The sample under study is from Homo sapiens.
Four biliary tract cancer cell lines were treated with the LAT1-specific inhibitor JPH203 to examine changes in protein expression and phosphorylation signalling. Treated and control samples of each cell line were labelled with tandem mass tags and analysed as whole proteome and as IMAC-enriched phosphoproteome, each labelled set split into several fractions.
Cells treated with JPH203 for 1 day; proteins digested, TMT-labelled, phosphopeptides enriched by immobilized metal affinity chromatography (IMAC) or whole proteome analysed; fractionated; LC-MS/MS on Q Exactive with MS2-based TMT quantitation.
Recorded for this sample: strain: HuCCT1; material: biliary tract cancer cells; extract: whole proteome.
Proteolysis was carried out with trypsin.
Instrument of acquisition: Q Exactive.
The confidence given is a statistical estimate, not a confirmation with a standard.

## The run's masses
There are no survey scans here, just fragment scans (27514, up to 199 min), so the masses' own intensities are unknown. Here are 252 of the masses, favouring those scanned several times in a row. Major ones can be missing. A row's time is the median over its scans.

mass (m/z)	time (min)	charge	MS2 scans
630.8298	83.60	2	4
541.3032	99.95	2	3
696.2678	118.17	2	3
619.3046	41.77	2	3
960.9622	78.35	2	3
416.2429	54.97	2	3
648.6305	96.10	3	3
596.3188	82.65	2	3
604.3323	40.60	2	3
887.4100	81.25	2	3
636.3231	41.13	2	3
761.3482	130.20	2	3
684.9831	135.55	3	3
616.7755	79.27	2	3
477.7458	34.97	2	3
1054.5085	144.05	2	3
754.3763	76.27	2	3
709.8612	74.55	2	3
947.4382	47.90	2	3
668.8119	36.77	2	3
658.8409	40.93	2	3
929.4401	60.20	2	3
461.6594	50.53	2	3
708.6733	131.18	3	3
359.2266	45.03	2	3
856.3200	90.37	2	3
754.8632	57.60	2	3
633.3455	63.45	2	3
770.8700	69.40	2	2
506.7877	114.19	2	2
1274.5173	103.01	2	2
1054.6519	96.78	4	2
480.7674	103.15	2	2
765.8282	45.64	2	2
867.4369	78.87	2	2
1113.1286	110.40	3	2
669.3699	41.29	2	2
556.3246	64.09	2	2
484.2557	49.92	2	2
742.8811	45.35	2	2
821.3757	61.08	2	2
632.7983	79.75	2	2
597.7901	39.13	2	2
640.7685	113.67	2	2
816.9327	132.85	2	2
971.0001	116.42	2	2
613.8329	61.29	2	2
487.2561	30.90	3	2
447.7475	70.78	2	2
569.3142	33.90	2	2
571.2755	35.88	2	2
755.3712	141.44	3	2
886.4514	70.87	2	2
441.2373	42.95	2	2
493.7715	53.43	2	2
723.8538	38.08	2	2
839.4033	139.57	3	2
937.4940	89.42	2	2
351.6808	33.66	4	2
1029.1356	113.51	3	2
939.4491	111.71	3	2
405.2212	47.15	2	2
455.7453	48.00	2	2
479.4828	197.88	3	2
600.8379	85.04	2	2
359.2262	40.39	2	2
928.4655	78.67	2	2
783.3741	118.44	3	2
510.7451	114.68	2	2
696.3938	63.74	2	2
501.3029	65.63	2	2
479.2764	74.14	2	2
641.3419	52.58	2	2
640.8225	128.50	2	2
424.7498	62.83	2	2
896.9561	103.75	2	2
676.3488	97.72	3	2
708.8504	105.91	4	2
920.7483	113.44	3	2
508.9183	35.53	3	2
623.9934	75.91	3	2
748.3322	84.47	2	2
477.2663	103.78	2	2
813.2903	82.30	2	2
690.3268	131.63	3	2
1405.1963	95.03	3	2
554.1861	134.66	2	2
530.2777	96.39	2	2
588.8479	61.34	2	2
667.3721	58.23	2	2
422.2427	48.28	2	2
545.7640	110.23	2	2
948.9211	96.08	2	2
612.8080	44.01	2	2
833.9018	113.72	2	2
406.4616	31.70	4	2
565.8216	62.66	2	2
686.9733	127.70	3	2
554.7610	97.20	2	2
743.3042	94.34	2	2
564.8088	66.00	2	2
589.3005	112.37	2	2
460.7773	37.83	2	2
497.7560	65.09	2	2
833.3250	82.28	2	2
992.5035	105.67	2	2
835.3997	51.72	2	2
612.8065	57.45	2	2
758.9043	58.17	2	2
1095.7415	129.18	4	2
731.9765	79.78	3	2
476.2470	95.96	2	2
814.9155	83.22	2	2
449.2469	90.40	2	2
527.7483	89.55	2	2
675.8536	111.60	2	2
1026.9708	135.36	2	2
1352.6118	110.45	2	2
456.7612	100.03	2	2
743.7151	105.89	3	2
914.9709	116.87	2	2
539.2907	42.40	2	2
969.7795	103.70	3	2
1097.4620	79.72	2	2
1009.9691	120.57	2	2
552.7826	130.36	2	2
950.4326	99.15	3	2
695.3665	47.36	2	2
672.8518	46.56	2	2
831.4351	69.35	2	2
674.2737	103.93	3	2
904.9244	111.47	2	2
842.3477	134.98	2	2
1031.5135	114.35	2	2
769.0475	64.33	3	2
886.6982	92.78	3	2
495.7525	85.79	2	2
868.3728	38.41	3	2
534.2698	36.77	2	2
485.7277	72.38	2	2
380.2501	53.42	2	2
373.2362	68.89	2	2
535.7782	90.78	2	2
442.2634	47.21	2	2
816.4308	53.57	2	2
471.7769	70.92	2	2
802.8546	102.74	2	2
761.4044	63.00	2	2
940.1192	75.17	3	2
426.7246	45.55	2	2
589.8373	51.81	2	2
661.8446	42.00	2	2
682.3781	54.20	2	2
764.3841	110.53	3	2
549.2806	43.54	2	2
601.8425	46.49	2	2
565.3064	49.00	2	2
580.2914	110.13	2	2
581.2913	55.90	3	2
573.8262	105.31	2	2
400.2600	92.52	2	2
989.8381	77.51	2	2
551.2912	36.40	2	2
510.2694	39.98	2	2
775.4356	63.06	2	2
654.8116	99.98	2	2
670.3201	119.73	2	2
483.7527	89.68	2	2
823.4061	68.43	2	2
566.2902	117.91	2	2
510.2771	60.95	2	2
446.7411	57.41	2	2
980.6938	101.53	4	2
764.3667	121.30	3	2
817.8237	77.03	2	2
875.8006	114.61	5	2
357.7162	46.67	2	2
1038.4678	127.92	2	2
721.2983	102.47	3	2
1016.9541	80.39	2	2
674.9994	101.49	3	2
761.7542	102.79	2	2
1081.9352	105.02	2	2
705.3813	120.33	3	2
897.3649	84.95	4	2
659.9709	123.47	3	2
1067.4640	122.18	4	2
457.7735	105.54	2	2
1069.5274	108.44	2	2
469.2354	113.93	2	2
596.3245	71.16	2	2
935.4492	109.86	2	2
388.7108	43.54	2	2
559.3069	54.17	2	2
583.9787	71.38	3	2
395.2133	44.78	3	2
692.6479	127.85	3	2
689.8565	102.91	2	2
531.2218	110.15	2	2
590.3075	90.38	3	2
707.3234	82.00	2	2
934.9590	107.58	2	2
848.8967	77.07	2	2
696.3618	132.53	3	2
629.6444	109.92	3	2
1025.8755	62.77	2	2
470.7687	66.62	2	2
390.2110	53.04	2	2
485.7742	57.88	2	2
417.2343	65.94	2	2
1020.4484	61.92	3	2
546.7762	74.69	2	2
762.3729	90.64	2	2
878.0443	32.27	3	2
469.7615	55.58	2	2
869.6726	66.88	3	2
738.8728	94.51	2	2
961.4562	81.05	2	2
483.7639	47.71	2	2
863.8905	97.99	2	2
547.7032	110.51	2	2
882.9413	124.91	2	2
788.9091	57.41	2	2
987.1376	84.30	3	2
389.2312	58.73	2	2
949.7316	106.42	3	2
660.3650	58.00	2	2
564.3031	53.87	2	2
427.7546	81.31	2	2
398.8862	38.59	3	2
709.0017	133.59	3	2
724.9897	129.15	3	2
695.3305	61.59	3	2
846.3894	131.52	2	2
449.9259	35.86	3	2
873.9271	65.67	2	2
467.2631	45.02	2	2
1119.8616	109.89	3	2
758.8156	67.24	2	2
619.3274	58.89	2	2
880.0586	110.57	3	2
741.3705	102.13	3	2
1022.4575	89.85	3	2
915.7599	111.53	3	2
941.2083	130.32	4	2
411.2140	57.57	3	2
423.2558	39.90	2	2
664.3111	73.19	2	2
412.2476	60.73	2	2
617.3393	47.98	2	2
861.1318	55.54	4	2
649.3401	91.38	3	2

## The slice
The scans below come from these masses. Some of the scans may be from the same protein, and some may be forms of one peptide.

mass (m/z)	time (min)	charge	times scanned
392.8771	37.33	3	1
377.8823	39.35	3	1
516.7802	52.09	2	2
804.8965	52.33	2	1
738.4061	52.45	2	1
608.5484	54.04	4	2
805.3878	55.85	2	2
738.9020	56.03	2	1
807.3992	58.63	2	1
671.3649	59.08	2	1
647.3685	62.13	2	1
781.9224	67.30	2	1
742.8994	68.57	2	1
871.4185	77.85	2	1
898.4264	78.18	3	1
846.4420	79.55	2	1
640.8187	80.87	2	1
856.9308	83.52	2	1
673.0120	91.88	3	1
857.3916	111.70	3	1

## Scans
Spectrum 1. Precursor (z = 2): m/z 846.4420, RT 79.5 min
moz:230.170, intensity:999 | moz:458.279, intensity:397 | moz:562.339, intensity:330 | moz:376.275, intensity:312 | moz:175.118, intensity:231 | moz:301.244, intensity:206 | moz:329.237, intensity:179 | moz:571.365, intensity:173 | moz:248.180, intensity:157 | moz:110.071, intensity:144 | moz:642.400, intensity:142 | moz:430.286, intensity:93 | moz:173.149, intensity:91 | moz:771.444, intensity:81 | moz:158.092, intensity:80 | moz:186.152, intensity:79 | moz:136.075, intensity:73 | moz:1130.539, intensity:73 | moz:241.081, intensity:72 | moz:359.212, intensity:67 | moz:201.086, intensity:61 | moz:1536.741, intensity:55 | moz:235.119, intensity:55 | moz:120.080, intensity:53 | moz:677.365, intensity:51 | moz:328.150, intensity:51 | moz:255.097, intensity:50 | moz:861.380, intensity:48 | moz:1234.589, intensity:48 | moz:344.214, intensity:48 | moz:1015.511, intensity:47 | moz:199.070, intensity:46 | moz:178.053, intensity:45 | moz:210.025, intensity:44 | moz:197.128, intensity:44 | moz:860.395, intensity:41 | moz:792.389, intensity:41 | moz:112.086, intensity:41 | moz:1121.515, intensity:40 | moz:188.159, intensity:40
Interpreted peaks: 376.28 (y1 +K(tmt)) | 562.34 (y3 +GE) | 677.37 (y4 +D) | 792.39 (y5 +D) | 1121.52 (y8 +AEE) | 1234.59 (y9 +L) | 329.24 (b1 +(tmt)-V) | 458.28 (b2 +E) | 571.37 (b3 +L) | 642.40 (b4 +A) | 771.44 (b5 +E) | 1015.51 (b7 +ED) | 1130.54 (b8 +D) | 301.24 (a1) | 430.29 (a2) | 201.09 (internal AE) | 230.17 (tag ion)
Assignment: (tmt)-VELAEEDDGEK(tmt)
Est. probability: 99%
Competing matches: -
Protein: Serine/threonine-protein kinase WNK1 (WNK1, Q9H4A3) (or a close relative)

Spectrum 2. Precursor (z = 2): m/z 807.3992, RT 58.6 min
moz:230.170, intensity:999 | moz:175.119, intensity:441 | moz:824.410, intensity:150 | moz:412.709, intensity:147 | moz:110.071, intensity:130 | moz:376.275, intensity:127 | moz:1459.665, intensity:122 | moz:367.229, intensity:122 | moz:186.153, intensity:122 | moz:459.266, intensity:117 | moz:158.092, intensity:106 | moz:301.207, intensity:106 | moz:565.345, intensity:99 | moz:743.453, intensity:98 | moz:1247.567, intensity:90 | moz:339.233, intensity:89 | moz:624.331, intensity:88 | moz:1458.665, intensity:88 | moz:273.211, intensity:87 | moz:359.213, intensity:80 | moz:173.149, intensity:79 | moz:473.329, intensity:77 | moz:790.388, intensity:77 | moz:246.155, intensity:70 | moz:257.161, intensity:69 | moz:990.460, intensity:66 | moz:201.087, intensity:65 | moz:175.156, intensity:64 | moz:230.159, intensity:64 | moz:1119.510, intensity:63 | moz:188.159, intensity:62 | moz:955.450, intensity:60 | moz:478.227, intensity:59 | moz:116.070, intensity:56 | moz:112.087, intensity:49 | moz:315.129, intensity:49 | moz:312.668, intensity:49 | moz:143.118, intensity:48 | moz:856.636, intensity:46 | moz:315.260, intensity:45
Interpreted peaks: 175.12 (y1 +R) | 459.27 (y4 +NAV) | 790.39 (y7 +MAQ(deam)) | 990.46 (y9 +AE) | 1119.51 (y10 +E) | 1247.57 (y11 +Q) | 367.23 (b1 +(tmt)-H) | 624.33 (b3 +QE) | 824.41 (b5 +AE) | 955.45 (b6 +M) | 478.23 (b6++) | 158.09 (y1-NH3) | 257.16 (y2-NH3) | 339.23 (a1) | 315.13 (internal AQ(deam)N) | 110.07 (immonium H) | 112.09 (immonium R-NH3) | 230.17 (tag ion)
Assignment: (tmt)-HQEAEMAQ(deam)NAVR
Est. probability: 95%
Competing matches: -
Protein: Catenin beta-1 (CTNNB1, P35222)

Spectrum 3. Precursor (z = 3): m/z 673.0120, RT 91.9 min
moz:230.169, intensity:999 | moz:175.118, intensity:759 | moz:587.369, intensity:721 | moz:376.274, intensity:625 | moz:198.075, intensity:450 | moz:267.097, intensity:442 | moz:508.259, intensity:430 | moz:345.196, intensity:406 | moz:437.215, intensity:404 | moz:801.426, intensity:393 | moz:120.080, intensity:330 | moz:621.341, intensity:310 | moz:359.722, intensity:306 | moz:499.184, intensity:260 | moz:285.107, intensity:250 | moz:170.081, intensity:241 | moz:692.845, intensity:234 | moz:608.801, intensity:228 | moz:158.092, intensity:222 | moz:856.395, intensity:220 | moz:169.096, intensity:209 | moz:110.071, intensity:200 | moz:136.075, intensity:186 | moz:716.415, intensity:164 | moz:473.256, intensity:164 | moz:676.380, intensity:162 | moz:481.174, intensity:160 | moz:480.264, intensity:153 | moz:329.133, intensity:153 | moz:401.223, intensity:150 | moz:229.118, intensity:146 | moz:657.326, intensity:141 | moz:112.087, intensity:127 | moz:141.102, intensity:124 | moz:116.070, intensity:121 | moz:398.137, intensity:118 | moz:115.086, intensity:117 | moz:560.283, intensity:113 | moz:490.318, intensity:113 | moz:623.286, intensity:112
Interpreted peaks: -
Assignment: not identified

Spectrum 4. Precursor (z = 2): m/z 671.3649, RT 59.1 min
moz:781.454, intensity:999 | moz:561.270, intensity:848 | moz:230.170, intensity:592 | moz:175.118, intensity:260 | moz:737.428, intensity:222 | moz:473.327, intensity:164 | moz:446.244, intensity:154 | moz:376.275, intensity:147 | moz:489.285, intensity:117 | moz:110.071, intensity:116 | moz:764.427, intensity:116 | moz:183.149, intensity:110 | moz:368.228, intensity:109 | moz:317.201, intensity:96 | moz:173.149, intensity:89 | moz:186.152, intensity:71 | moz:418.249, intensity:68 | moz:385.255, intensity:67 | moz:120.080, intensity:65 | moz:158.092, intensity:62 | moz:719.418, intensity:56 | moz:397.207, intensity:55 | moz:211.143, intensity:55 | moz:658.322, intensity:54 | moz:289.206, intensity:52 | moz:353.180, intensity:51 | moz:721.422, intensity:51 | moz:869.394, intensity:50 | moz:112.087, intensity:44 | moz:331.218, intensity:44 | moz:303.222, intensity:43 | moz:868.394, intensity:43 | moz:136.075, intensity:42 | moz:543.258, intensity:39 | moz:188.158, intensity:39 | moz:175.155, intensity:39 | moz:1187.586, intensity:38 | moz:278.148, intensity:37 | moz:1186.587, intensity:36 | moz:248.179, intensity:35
Interpreted peaks: 175.12 (y1 +R) | 385.26 (y3 +PI) | 781.45 (y7) | 317.20 (b1 +(tmt)-S) | 446.24 (b2 +E) | 561.27 (b3 +D) | 658.32 (b4 +P) | 158.09 (y1-NH3) | 368.23 (y3-NH3) | 764.43 (y7-NH3) | 543.26 (b3-H2O) | 289.21 (a1) | 418.25 (a2) | 183.15 (internal PI-CO) | 211.14 (internal PI) | 397.21 (internal PPTT) | 112.09 (immonium R-NH3) | 230.17 (tag ion)
Assignment: (tmt)-SEDPPTTPIR
Est. probability: 99%
Competing matches: -
Protein: TP53-binding protein 1 (TP53BP1, Q12888)

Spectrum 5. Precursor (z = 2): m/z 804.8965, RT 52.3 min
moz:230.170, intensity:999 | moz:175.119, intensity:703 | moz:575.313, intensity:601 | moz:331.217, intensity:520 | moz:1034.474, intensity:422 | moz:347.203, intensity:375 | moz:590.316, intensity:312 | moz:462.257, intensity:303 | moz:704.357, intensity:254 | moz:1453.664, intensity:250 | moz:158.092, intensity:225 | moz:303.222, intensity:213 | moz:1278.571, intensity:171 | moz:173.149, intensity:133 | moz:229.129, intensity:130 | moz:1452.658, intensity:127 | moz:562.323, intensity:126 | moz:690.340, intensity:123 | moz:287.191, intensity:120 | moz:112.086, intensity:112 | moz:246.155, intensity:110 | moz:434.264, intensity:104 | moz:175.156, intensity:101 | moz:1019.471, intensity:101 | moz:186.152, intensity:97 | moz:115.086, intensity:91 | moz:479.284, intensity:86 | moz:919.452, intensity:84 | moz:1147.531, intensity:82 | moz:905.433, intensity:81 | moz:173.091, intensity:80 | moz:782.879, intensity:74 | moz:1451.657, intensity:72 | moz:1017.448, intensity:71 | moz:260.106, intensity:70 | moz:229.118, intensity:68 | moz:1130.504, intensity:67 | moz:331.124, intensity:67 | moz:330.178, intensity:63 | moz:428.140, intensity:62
Interpreted peaks: 175.12 (y1 +R) | 246.16 (y2 +A) | 347.20 (y3 +T) | 575.31 (y5 +VE) | 690.34 (y6 +D) | 905.43 (y8 +TN) | 1019.47 (y9 +N) | 1147.53 (y10 +Q) | 1278.57 (y11 +M) | 331.22 (b1 +(tmt)-T) | 462.26 (b2 +M) | 590.32 (b3 +Q) | 704.36 (b4 +N) | 919.45 (b6 +TN) | 1034.47 (b7 +D) | 158.09 (y1-NH3) | 229.13 (y2-NH3) | 330.18 (y3-NH3) | 1130.50 (y10-NH3) | 1017.45 (b7-NH3) | 303.22 (a1) | 434.26 (a2) | 562.32 (a3) | 173.09 (internal TA) | 229.12 (internal VE) | 260.11 (internal MQ) | 331.12 (internal TND) | 112.09 (immonium R-NH3) | 230.17 (tag ion)
Assignment: (tmt)-TMQNTNDVETAR
Est. probability: 99%
Competing matches: -
Protein: Catenin beta-1 (CTNNB1, P35222)

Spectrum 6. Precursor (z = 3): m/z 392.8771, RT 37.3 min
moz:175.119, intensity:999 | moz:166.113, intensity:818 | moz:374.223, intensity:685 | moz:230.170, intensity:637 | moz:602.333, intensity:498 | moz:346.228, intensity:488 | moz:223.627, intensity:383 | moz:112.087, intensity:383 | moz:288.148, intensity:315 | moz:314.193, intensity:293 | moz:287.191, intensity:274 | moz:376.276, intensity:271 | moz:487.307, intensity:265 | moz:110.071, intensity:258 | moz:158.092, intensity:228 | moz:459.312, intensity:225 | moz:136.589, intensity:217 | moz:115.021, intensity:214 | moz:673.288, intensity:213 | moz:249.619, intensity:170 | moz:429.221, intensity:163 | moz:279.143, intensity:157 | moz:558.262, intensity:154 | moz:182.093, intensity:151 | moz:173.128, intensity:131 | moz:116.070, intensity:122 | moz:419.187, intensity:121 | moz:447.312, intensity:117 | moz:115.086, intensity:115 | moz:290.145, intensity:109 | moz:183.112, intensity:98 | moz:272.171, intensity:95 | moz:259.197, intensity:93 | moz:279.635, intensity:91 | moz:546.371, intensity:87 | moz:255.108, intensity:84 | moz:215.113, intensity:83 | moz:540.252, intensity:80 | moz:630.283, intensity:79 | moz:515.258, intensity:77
Interpreted peaks: 175.12 (y1 +R) | 166.11 (y2++ +R) | 223.63 (y3++ +D) | 288.15 (y4++ +Q(deam)) | 287.19 (b1 +(tmt)-G) | 374.22 (b2 +S) | 487.31 (b3 +L) | 602.33 (b4 +D) | 158.09 (y1-NH3) | 314.19 (y2-NH3) | 429.22 (y3-NH3) | 215.11 (y3-NH3++) | 558.26 (y4-NH3) | 279.14 (y4-H2O++) | 279.64 (y4-NH3++) | 673.29 (y5-NH3) | 259.20 (a1) | 346.23 (a2) | 459.31 (a3) | 112.09 (immonium R-NH3) | 230.17 (tag ion)
Assignment: (tmt)-GSLDQ(deam)DRR
Est. probability: 99%
Competing matches: -
Protein: Glutathione synthetase (GSS, P48637)

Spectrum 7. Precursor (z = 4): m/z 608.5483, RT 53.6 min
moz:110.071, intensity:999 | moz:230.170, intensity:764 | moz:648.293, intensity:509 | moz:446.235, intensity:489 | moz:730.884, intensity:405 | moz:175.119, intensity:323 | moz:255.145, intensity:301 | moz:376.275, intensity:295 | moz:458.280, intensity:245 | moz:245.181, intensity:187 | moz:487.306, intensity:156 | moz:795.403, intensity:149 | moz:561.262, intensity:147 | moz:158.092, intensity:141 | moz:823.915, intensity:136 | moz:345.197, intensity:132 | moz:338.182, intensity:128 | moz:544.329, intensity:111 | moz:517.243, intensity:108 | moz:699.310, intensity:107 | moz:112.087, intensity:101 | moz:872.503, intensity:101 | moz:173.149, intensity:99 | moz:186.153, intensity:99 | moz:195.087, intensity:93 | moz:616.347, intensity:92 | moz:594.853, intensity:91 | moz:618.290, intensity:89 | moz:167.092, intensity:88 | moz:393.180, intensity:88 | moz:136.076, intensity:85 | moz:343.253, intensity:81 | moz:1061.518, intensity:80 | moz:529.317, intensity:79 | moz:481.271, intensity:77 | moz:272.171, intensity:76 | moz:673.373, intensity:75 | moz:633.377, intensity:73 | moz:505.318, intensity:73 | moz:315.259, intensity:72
Interpreted peaks: 175.12 (y1 +R) | 272.17 (y2 +P) | 446.24 (y4 +SS) | 561.26 (y5 +N(deam)) | 648.29 (y6 +S) | 393.18 (y7++ +H) | 343.25 (b1 +(tmt)-I) | 458.28 (b2 +D) | 529.32 (b3 +A) | 616.35 (b4 +S) | 487.31 (b5++ +K(tmt)) | 544.33 (b6++ +N) | 673.37 (b8++ +EE) | 730.88 (b9++ +D) | 795.40 (b10++ +E) | 823.92 (b11++ +G) | 158.09 (y1-NH3) | 255.15 (y2-NH3) | 315.26 (a1) | 167.09 (internal GH-CO) | 195.09 (internal GH) | 110.07 (immonium H) | 112.09 (immonium R-NH3) | 230.17 (tag ion)
Assignment: (tmt)-IDASK(tmt)NEEDEGHSN(deam)SSPR
Est. probability: 99%
Competing matches: -
Protein: Heterogeneous nuclear ribonucleoprotein D0 (HNRNPD, Q14103)

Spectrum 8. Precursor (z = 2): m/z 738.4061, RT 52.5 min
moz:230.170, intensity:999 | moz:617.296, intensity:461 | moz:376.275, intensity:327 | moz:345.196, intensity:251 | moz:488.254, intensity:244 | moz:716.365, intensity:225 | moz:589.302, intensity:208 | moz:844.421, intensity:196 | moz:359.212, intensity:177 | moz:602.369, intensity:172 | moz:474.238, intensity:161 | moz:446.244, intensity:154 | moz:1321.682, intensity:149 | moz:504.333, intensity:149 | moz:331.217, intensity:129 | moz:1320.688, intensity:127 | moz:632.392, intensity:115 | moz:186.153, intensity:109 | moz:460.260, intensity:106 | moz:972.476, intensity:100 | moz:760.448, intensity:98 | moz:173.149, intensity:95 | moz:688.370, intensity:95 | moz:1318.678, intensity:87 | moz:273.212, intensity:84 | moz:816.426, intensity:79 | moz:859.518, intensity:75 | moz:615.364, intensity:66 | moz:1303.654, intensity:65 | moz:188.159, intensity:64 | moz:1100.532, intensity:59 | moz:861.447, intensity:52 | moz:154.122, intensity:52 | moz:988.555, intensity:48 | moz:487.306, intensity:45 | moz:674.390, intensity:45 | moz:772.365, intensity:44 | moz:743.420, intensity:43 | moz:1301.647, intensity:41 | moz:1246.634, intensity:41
Interpreted peaks: 376.28 (y1 +K(tmt)) | 504.33 (y2 +Q) | 632.39 (y3 +Q) | 760.45 (y4 +Q) | 859.52 (y5 +V) | 988.56 (y6 +E) | 359.21 (b1 +(tmt)-E) | 488.25 (b2 +E) | 617.30 (b3 +E) | 716.37 (b4 +V) | 844.42 (b5 +Q) | 972.48 (b6 +Q) | 1100.53 (b7 +Q) | 487.31 (y2-NH3) | 615.36 (y3-NH3) | 743.42 (y4-NH3) | 331.22 (a1) | 460.26 (a2) | 589.30 (a3) | 688.37 (a4) | 816.43 (a5) | 230.17 (tag ion)
Assignment: (tmt)-EEEVQQQK(tmt)
Est. probability: 99%
Competing matches: -
Protein: FAS-associated factor 2 (FAF2, Q96CS3)

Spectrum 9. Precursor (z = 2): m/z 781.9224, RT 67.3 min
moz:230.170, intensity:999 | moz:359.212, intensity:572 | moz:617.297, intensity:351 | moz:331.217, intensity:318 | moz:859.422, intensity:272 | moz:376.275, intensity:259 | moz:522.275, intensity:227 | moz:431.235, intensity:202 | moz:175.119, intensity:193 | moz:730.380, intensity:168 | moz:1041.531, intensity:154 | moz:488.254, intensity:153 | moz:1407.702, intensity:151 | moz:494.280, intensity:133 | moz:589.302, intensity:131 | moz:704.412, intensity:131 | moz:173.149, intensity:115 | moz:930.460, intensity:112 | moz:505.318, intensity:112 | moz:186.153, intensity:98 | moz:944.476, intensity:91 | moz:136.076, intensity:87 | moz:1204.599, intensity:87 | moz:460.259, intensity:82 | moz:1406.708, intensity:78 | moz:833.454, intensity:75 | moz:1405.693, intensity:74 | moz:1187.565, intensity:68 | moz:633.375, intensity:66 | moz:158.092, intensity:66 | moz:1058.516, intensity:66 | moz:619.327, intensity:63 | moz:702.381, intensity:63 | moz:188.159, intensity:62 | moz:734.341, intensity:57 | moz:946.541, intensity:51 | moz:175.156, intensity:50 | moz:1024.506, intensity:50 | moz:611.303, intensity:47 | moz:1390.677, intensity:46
Interpreted peaks: 376.28 (y1 +K(tmt)) | 505.32 (y2 +E) | 633.38 (y3 +Q) | 704.41 (y4 +A) | 833.45 (y5 +E) | 946.54 (y6 +I) | 359.21 (b1 +(tmt)-E) | 488.25 (b2 +E) | 617.30 (b3 +E) | 730.38 (b4 +I) | 859.42 (b5 +E) | 930.46 (b6 +A) | 1058.52 (b7 +Q) | 1187.57 (b8 +E) | 331.22 (a1) | 460.26 (a2) | 589.30 (a3) | 702.38 (a4) | 230.17 (tag ion)
Assignment: (tmt)-EEEIEAQEK(tmt)
Est. probability: 99%
Competing matches: -
Protein: DnaJ homolog subfamily C member 8 (DNAJC8, O75937)
Probably co-isolated: (tmt)-EYPPITSDQQR, 2+, precursor 781.90. Ions: 175.12 (y1) | 431.24 (y3) | 522.28 (b2) | 619.33 (b3) | 734.34 (y6) | 944.48 (y8) | 1041.53 (y9) | 1204.60 (y10)

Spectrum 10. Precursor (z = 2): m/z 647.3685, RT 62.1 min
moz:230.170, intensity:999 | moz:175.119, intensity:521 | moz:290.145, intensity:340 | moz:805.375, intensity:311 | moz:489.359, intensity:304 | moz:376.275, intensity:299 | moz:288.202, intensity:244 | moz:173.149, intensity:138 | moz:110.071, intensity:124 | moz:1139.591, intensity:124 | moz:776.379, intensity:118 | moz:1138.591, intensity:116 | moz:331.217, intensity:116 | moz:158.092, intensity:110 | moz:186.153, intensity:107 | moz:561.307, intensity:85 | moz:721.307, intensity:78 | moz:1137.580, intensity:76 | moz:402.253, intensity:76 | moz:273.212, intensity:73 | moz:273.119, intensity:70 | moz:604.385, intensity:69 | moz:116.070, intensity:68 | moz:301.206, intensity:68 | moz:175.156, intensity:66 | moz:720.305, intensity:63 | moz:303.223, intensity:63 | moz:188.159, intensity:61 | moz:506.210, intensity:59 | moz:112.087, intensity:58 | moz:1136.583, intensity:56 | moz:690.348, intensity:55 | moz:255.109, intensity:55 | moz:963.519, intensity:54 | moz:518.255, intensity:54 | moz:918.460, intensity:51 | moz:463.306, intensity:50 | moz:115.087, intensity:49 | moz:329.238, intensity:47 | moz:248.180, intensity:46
Interpreted peaks: 376.28 (y1 +K(tmt)) | 489.36 (y2 +L) | 604.39 (y3 +D) | 963.52 (y6 +TEQ(deam)) | 331.22 (b1 +(tmt)-T) | 561.31 (b3 +TE) | 690.35 (b4 +Q(deam)) | 805.38 (b5 +D) | 918.46 (b6 +L) | 303.22 (a1) | 230.17 (tag ion)
Assignment: (tmt)-TTEQ(deam)DLK(tmt)
Est. probability: 99%
Competing matches: -
Protein: TAR DNA-binding protein 43 (TARDBP, Q13148)

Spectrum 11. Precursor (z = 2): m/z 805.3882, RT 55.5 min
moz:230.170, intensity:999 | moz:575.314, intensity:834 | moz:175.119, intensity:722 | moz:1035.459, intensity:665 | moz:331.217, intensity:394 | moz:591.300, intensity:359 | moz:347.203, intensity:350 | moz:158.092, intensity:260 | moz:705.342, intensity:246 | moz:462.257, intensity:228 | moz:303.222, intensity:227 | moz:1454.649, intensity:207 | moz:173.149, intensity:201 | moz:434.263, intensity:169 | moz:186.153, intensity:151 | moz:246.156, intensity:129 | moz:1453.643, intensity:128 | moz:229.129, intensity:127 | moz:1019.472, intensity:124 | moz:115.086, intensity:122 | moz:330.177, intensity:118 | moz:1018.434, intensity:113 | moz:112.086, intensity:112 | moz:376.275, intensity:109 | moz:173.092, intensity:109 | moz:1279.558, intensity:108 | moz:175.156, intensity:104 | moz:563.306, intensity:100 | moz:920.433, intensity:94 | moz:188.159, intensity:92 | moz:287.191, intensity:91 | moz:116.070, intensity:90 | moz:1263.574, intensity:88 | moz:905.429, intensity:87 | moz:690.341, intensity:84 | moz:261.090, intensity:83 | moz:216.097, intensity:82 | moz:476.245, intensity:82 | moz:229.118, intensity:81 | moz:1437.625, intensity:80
Compared with scan 5, this peptide measures about 0.98 Da heavier. Recurring here: scan 5's b2, y1, y2, y3, y5, y6, y8 and y9. Moved by the same mass: scan 5's b3 to 591.30, b4 to 705.34, b6 to 920.43, b7 to 1035.46, y11 to 1279.56.
Interpreted peaks: 175.12 (y1 +R) | 246.16 (y2 +A) | 347.20 (y3 +T) | 476.25 (y4 +E) | 575.31 (y5 +V) | 690.34 (y6 +D) | 905.43 (y8 +TN) | 1019.47 (y9 +N) | 1279.56 (y11 +MQ(deam)) | 331.22 (b1 +(tmt)-T) | 462.26 (b2 +M) | 591.30 (b3 +Q(deam)) | 705.34 (b4 +N) | 920.43 (b6 +TN) | 1035.46 (b7 +D) | 1263.57 (b9 +VE) | 158.09 (y1-NH3) | 229.13 (y2-NH3) | 330.18 (y3-NH3) | 1018.43 (b7-NH3) | 303.22 (a1) | 434.26 (a2) | 563.31 (a3) | 173.09 (internal TA) | 216.10 (internal NT) | 229.12 (internal VE) | 261.09 (internal MQ(deam)) | 112.09 (immonium R-NH3) | 230.17 (tag ion)
Assignment: (tmt)-TMQ(deam)NTNDVETAR
Est. probability: 99%
Competing matches: -
Protein: Catenin beta-1 (CTNNB1, P35222)

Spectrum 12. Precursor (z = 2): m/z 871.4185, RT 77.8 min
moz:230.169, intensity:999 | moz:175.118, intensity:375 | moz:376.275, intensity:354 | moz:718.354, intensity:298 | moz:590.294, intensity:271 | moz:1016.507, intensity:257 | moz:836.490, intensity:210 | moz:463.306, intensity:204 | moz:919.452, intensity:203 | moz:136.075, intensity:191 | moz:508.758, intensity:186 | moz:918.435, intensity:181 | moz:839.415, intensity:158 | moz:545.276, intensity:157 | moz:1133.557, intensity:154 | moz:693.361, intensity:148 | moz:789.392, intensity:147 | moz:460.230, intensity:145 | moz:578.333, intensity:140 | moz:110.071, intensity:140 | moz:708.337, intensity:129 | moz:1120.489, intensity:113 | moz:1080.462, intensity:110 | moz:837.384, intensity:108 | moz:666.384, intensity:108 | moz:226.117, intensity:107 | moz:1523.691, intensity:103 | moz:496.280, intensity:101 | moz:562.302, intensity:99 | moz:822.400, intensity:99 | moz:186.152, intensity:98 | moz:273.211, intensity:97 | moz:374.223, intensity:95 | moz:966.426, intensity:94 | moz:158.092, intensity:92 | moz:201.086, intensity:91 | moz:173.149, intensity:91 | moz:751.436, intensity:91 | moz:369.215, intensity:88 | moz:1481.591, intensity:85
Interpreted peaks: 175.12 (y1 +R) | 545.28 (b3 +(tmt)-AED) | 708.34 (b4 +Y) | 837.38 (b5 +E) | 966.43 (b6 +E) | 1080.46 (b7 +N) | 158.09 (y1-NH3) | 1133.56 (y9-CH4SO) | 273.21 (a1) | 839.42 (p-CH4SO++) | 136.08 (immonium Y) | 230.17 (tag ion)
Assignment: (tmt)-AEDYEENLQVM(ox)R
Est. probability: 99%
Competing matches: -
Protein: Kinesin-like protein KIF23 (KIF23, Q02241)

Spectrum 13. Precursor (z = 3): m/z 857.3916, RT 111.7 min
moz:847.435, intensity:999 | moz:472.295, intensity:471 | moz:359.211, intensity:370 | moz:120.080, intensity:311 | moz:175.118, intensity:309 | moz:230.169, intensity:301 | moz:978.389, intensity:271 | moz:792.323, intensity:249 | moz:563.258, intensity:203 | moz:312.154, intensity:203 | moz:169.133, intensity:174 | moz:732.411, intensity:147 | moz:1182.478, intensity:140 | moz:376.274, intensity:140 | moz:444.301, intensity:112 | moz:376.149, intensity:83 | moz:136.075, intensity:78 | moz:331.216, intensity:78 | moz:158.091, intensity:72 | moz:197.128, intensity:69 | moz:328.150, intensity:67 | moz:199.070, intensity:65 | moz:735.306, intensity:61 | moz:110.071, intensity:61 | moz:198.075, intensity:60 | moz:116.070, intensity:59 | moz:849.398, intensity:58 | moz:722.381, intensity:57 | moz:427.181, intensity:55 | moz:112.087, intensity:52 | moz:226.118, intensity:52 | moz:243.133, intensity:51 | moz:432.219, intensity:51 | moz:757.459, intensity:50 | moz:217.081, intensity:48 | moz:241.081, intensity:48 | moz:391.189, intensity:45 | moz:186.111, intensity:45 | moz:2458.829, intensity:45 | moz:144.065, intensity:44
Interpreted peaks: 175.12 (y1 +R) | 432.22 (y3 +QE) | 563.26 (y4 +M) | 735.31 (y6 +GD) | 792.32 (y7 +G) | 978.39 (y9 +GE) | 1182.48 (y11 +GF) | 359.21 (b1 +(tmt)-E) | 472.30 (b2 +L) | 732.41 (b4 +PY) | 847.44 (b5 +D) | 158.09 (y1-NH3) | 331.22 (a1) | 444.30 (a2) | 169.13 (internal PV-CO) | 197.13 (internal PV) | 199.07 (internal DT-H2O) | 217.08 (internal DT) | 312.15 (internal DPV) | 376.15 (internal PYD) | 427.18 (internal DPVD) | 112.09 (immonium R-NH3) | 120.08 (immonium F) | 136.08 (immonium Y) | 230.17 (tag ion)
Assignment: (tmt)-ELPYDPVDTEGFGEGGDMQER
Est. probability: 99%
Competing matches: -
Protein: Nitric oxide-associated protein 1 (NOA1, Q8NC60)

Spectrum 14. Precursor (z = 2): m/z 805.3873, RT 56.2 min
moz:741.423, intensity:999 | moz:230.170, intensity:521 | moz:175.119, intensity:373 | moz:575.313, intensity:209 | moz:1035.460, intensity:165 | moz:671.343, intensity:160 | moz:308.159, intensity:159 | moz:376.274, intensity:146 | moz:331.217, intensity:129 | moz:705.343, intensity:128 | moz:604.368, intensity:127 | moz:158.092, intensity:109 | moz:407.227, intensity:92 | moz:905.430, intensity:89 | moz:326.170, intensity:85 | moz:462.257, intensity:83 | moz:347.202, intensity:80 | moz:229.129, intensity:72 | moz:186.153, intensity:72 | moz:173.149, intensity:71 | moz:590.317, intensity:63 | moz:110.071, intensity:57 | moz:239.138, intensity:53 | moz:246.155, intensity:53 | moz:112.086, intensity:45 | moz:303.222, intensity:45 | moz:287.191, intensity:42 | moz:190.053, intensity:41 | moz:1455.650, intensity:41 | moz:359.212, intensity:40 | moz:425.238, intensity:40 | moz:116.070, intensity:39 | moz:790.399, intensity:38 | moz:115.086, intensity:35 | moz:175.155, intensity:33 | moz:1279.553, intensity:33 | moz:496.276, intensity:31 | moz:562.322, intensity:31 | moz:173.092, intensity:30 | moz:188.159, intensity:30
The same precursor as scan 11. A modification may sit on another residue here, which would move the fragments between the two sites. Shared peaks include that scan's b4, b7, y1, y2, y3, y5, y8 and y11.
Interpreted peaks: 175.12 (y1 +R) | 246.16 (y2 +A) | 347.20 (y3 +T) | 575.31 (y5 +VE) | 905.43 (y8 +TND) | 1279.55 (y11 +MQN(deam)) | 331.22 (b1 +(tmt)-T) | 462.26 (b2 +M) | 590.32 (b3 +Q) | 705.34 (b4 +N(deam)) | 1035.46 (b7 +TND) | 158.09 (y1-NH3) | 229.13 (y2-NH3) | 303.22 (a1) | 562.32 (a3) | 112.09 (immonium R-NH3) | 230.17 (tag ion)
Assignment: (tmt)-TMQN(deam)TNDVETAR
Est. probability: 98%
Competing matches: -
Protein: Catenin beta-1 (CTNNB1, P35222)

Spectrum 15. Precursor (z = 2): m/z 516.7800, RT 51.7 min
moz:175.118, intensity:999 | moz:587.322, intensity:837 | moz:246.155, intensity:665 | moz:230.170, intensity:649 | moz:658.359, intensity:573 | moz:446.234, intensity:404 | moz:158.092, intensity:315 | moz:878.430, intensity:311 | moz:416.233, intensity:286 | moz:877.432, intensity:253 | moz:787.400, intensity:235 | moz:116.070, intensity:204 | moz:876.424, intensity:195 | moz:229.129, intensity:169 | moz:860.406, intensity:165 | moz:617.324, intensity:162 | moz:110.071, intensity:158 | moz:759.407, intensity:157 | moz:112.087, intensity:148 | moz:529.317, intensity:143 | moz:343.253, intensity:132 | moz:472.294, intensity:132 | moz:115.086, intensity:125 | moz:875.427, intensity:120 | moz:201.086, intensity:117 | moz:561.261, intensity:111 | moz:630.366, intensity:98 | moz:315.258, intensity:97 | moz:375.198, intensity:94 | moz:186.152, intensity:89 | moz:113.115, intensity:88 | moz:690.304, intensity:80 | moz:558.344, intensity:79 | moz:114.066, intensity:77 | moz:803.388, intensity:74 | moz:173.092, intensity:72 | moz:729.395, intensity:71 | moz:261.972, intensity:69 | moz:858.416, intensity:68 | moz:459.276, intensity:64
Interpreted peaks: 175.12 (y1 +R) | 246.16 (y2 +A) | 375.20 (y3 +E) | 446.23 (y4 +A) | 561.26 (y5 +D) | 690.30 (y6 +E) | 343.25 (b1 +(tmt)-L) | 472.29 (b2 +E) | 587.32 (b3 +D) | 658.36 (b4 +A) | 787.40 (b5 +E) | 158.09 (y1-NH3) | 229.13 (y2-NH3) | 315.26 (a1) | 630.37 (a4) | 759.41 (a5) | 173.09 (internal AE-CO) | 201.09 (internal AE) | 112.09 (immonium R-NH3) | 230.17 (tag ion)
Assignment: (tmt)-LEDAEAR
Est. probability: 98%
Competing matches: -
Protein: Mitochondrial ribosome and complex I assembly factor AltMIEF1 (MIEF1, L0R8F8)

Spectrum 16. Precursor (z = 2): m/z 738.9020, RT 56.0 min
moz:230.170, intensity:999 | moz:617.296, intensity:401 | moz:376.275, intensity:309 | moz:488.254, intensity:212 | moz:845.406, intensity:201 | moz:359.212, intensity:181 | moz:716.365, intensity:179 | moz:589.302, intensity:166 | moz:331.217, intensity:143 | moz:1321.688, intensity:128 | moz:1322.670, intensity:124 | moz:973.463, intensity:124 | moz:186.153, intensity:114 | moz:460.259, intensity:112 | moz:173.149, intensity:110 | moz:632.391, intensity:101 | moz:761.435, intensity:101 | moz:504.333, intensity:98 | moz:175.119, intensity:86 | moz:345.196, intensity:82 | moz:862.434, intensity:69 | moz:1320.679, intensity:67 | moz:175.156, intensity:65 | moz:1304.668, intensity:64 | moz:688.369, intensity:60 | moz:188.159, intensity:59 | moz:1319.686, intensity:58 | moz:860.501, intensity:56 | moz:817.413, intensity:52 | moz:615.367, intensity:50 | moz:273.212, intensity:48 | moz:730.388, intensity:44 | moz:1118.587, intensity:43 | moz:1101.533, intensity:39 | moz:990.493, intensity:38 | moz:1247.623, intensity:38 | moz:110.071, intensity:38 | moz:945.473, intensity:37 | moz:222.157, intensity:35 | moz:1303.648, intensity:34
Relative to scan 8, the neutral mass is about 0.99 Da heavier. Recurring here: that scan's b1, b2, b3, b4, y1, y2 and y3. Shifted by that mass: scan 8's b5 to 845.41, b6 to 973.46, b7 to 1101.53, y4 to 761.44, y5 to 860.50.
Interpreted peaks: 376.28 (y1 +K(tmt)) | 504.33 (y2 +Q) | 632.39 (y3 +Q) | 761.44 (y4 +Q(deam)) | 860.50 (y5 +V) | 1118.59 (y7 +EE) | 359.21 (b1 +(tmt)-E) | 488.25 (b2 +E) | 617.30 (b3 +E) | 716.37 (b4 +V) | 845.41 (b5 +Q(deam)) | 973.46 (b6 +Q) | 1101.53 (b7 +Q) | 615.37 (y3-NH3) | 331.22 (a1) | 460.26 (a2) | 589.30 (a3) | 688.37 (a4) | 817.41 (a5) | 945.47 (a6) | 730.39 (p-NH3++) | 230.17 (tag ion)
Assignment: (tmt)-EEEVQ(deam)QQK(tmt)
Est. probability: 99%
Competing matches: -
Protein: FAS-associated factor 2 (FAF2, Q96CS3)

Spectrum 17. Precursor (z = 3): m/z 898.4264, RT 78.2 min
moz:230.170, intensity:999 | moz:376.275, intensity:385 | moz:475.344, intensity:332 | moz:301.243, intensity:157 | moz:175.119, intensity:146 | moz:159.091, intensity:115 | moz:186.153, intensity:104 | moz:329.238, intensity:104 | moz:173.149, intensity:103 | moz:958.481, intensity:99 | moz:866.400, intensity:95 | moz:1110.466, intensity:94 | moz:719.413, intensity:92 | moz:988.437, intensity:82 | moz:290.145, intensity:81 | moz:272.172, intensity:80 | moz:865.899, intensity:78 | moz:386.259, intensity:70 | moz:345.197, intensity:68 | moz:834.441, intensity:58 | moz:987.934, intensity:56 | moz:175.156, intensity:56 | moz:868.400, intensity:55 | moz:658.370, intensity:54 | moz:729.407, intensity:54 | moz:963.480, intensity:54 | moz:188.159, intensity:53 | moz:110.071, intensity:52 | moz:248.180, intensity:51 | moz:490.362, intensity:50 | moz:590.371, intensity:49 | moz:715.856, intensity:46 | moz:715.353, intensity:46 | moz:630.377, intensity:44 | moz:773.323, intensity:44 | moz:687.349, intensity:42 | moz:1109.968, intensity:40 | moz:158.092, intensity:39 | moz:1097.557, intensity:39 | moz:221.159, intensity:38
Interpreted peaks: 376.28 (y1 +K(tmt)) | 475.34 (y2 +V) | 590.37 (y3 +D) | 719.41 (y4 +E) | 834.44 (y5 +D) | 963.48 (y6 +E) | 868.40 (y12++) | 329.24 (b1 +(tmt)-V) | 386.26 (b2 +G) | 658.37 (b6) | 729.41 (b7 +A) | 958.48 (b10 +GGD) | 715.35 (b13++ +RWE) | 865.90 (b16++ +GED) | 987.93 (b18++ +ED) | 1109.97 (b20++ +ED) | 1097.56 (b11-NH3) | 301.24 (a1) | 630.38 (a6) | 159.09 (immonium W) | 230.17 (tag ion) | 715.86 (b13++ M+1) | 866.40 (b16++ M+1) | 988.44 (b18++ M+1) | 1110.47 (b20++ M+1)
Assignment: (tmt)-VGGGGTAGGDRWEGEDEDEDVK(tmt)
Est. probability: 99%
Competing matches: -
Protein: Eukaryotic translation initiation factor 3 subunit J (EIF3J, O75822)

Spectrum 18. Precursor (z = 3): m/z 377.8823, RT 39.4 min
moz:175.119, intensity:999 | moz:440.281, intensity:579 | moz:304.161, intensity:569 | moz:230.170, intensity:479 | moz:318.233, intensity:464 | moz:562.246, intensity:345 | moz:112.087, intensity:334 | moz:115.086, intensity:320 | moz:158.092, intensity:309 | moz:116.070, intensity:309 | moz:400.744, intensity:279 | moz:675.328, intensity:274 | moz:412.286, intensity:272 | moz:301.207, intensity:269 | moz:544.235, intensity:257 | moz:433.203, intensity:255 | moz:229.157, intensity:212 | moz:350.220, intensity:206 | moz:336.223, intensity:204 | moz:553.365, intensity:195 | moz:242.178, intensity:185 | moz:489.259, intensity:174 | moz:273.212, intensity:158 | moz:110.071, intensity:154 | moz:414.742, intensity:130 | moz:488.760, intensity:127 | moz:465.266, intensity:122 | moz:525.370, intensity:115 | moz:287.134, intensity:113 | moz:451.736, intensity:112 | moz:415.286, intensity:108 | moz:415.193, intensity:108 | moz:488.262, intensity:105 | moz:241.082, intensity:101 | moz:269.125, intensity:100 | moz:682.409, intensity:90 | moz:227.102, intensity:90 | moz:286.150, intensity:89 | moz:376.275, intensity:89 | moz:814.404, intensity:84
Interpreted peaks: 175.12 (y1 +R) | 304.16 (y2 +E) | 433.20 (y3 +E) | 562.25 (y4 +E) | 675.33 (y5 +L) | 301.21 (b1 +(tmt)-A) | 229.16 (b2++ +R) | 350.22 (b4++ +LE) | 414.74 (b5++ +E) | 158.09 (y1-NH3) | 286.15 (y2-H2O) | 287.13 (y2-NH3) | 415.19 (y3-H2O) | 544.24 (y4-H2O) | 814.40 (y6-NH3) | 440.28 (b2-NH3) | 553.37 (b3-NH3) | 682.41 (b4-NH3) | 273.21 (a1) | 112.09 (immonium R-NH3) | 230.17 (tag ion)
Assignment: (tmt)-ARLEEER
Est. probability: 99%
Competing matches: -
Protein: Afadin (AFDN, P55196) (or a close relative)

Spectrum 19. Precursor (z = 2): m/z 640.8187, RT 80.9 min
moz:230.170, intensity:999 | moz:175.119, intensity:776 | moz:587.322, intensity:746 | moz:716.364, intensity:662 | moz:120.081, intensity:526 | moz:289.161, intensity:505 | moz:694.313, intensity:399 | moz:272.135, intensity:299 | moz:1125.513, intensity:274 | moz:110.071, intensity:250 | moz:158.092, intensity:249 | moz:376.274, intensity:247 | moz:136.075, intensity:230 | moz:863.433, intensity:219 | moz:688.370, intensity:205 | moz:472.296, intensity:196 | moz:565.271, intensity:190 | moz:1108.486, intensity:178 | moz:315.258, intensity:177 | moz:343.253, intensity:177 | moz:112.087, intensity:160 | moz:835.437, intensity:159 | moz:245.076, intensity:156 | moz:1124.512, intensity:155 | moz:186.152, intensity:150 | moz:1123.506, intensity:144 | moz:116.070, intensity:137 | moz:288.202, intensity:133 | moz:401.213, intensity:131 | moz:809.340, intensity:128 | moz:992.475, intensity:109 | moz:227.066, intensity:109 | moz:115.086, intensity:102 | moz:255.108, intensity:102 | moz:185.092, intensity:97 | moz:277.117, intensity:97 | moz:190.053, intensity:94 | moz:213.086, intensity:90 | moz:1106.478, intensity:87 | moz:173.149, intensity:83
Interpreted peaks: 175.12 (y1 +R) | 289.16 (y2 +N) | 565.27 (y4 +FE) | 694.31 (y5 +E) | 809.34 (y6 +D) | 343.25 (b1 +(tmt)-L) | 472.30 (b2 +Q(deam)) | 587.32 (b3 +D) | 716.36 (b4 +E) | 863.43 (b5 +F) | 992.48 (b6 +E) | 158.09 (y1-NH3) | 272.14 (y2-NH3) | 315.26 (a1) | 688.37 (a4) | 835.44 (a5) | 245.08 (internal Q(deam)D) | 277.12 (internal EF) | 112.09 (immonium R-NH3) | 120.08 (immonium F) | 230.17 (tag ion)
Assignment: (tmt)-LQ(deam)DEFENR
Est. probability: 99%
Competing matches: -
Protein: Eukaryotic translation initiation factor 4 gamma 2 (EIF4G2, P78344)

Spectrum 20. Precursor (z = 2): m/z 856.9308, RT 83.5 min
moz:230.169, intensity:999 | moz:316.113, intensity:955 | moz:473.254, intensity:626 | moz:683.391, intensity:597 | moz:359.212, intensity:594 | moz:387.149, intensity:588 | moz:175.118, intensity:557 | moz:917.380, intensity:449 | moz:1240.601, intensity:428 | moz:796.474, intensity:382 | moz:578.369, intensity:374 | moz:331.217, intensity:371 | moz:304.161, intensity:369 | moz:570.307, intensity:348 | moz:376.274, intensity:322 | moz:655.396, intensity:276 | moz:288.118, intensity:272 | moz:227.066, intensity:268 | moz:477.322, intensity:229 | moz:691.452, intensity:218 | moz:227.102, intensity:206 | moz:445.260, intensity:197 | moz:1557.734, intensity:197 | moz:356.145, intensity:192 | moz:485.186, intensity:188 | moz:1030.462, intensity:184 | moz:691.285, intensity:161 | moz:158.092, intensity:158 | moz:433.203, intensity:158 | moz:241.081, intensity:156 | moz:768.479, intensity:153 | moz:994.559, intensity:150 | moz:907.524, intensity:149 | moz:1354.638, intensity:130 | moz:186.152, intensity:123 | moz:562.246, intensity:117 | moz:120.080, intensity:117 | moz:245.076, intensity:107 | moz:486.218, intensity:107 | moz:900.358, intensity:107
Interpreted peaks: 175.12 (y1 +R) | 304.16 (y2 +Q(deam)) | 433.20 (y3 +E) | 562.25 (y4 +E) | 691.29 (y5 +E) | 917.38 (y7 +PE) | 1030.46 (y8 +L) | 1240.60 (y10 +PL) | 1354.64 (y11 +N) | 359.21 (b1 +(tmt)-E) | 473.25 (b2 +N) | 570.31 (b3 +P) | 683.39 (b4 +L) | 796.47 (b5 +L) | 158.09 (y1-NH3) | 900.36 (y7-NH3) | 331.22 (a1) | 445.26 (a2) | 655.40 (a4) | 768.48 (a5) | 227.10 (internal PE) | 356.15 (internal PEE) | 485.19 (internal PEEE) | 230.17 (tag ion)
Assignment: (tmt)-ENPLLPEEEEQ(deam)R
Est. probability: 99%
Competing matches: -
Protein: Eukaryotic translation initiation factor 4 gamma 2 (EIF4G2, P78344)

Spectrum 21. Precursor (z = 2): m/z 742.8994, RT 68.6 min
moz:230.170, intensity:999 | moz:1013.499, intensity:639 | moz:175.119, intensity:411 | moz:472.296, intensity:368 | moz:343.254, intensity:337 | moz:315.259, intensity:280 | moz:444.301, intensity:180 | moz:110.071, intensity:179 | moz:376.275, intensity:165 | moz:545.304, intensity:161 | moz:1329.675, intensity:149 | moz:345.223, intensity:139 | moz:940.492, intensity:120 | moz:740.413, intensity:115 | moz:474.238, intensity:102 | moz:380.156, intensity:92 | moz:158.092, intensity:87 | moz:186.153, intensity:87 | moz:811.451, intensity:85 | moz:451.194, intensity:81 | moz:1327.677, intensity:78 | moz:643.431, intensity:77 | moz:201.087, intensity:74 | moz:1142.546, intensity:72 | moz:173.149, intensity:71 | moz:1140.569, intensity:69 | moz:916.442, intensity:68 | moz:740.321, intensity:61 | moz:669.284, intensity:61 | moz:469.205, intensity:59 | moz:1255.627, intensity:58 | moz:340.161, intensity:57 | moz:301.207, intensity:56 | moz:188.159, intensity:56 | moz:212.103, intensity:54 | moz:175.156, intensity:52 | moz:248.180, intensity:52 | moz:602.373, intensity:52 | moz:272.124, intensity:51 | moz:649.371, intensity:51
Interpreted peaks: 175.12 (y1 +R) | 345.22 (y3 +AV) | 545.30 (y5 +AQ(deam)) | 916.44 (y10) | 1013.50 (y11 +P) | 1142.55 (y12 +E) | 343.25 (b1 +(tmt)-L) | 472.30 (b2 +E) | 740.41 (b6) | 811.45 (b7 +A) | 940.49 (b8 +E) | 1140.57 (b10 +AQ(deam)) | 158.09 (y1-NH3) | 315.26 (a1) | 444.30 (a2) | 201.09 (internal AE) | 212.10 (internal PGG) | 272.12 (internal AEA) | 340.16 (internal PGGGA) | 469.21 (internal PGGGAE) | 230.17 (tag ion)
Assignment: (tmt)-LEPGGGAEAQ(deam)AVR
Est. probability: 98%
Competing matches: -
Protein: Filamin-C (FLNC, Q14315)

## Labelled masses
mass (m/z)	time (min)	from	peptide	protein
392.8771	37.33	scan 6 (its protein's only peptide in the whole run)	(tmt)-GSLDQ(deam)DRR	GSS (rests on one peptide)
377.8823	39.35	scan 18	(tmt)-ARLEEER	AFDN (or a close relative)
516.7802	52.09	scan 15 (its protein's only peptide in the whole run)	(tmt)-LEDAEAR	MIEF1 (rests on one peptide)
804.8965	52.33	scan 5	(tmt)-TMQNTNDVETAR	CTNNB1
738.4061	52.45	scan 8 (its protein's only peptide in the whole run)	(tmt)-EEEVQQQK(tmt)	FAF2 (rests on one peptide)
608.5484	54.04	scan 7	(tmt)-IDASK(tmt)NEEDEGHSN(deam)SSPR	HNRNPD
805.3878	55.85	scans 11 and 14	(tmt)-TMQ(deam)NTNDVETAR	CTNNB1
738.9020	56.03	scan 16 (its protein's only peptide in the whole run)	(tmt)-EEEVQ(deam)QQK(tmt)	FAF2 (rests on one peptide)
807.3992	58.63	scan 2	(tmt)-HQEAEMAQ(deam)NAVR	CTNNB1
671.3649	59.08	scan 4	(tmt)-SEDPPTTPIR	TP53BP1
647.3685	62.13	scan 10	(tmt)-TTEQ(deam)DLK(tmt)	TARDBP
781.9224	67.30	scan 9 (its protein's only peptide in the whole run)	(tmt)-EEEIEAQEK(tmt)	DNAJC8 (rests on one peptide)
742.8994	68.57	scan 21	(tmt)-LEPGGGAEAQ(deam)AVR	FLNC
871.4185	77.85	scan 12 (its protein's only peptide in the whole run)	(tmt)-AEDYEENLQVM(ox)R	KIF23 (rests on one peptide)
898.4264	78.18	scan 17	(tmt)-VGGGGTAGGDRWEGEDEDEDVK(tmt)	EIF3J
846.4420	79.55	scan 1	(tmt)-VELAEEDDGEK(tmt)	WNK1 (or a close relative)
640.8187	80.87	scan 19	(tmt)-LQ(deam)DEFENR	EIF4G2
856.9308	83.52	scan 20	(tmt)-ENPLLPEEEEQ(deam)R	EIF4G2
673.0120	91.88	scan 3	not assigned	-
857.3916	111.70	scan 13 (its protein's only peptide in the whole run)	(tmt)-ELPYDPVDTEGFGEGGDMQER	NOA1 (rests on one peptide)

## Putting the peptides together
- Scans 2, 5, 11 and 14: 2 peptides of Catenin beta-1 (CTNNB1, P35222). These scans cover residues 201-212 and 475-486 of its 781 residues.
- Scans 19 and 20: 2 peptides of Eukaryotic translation initiation factor 4 gamma 2 (EIF4G2, P78344). These scans cover residues 171-178 and 189-200 of its 907 residues.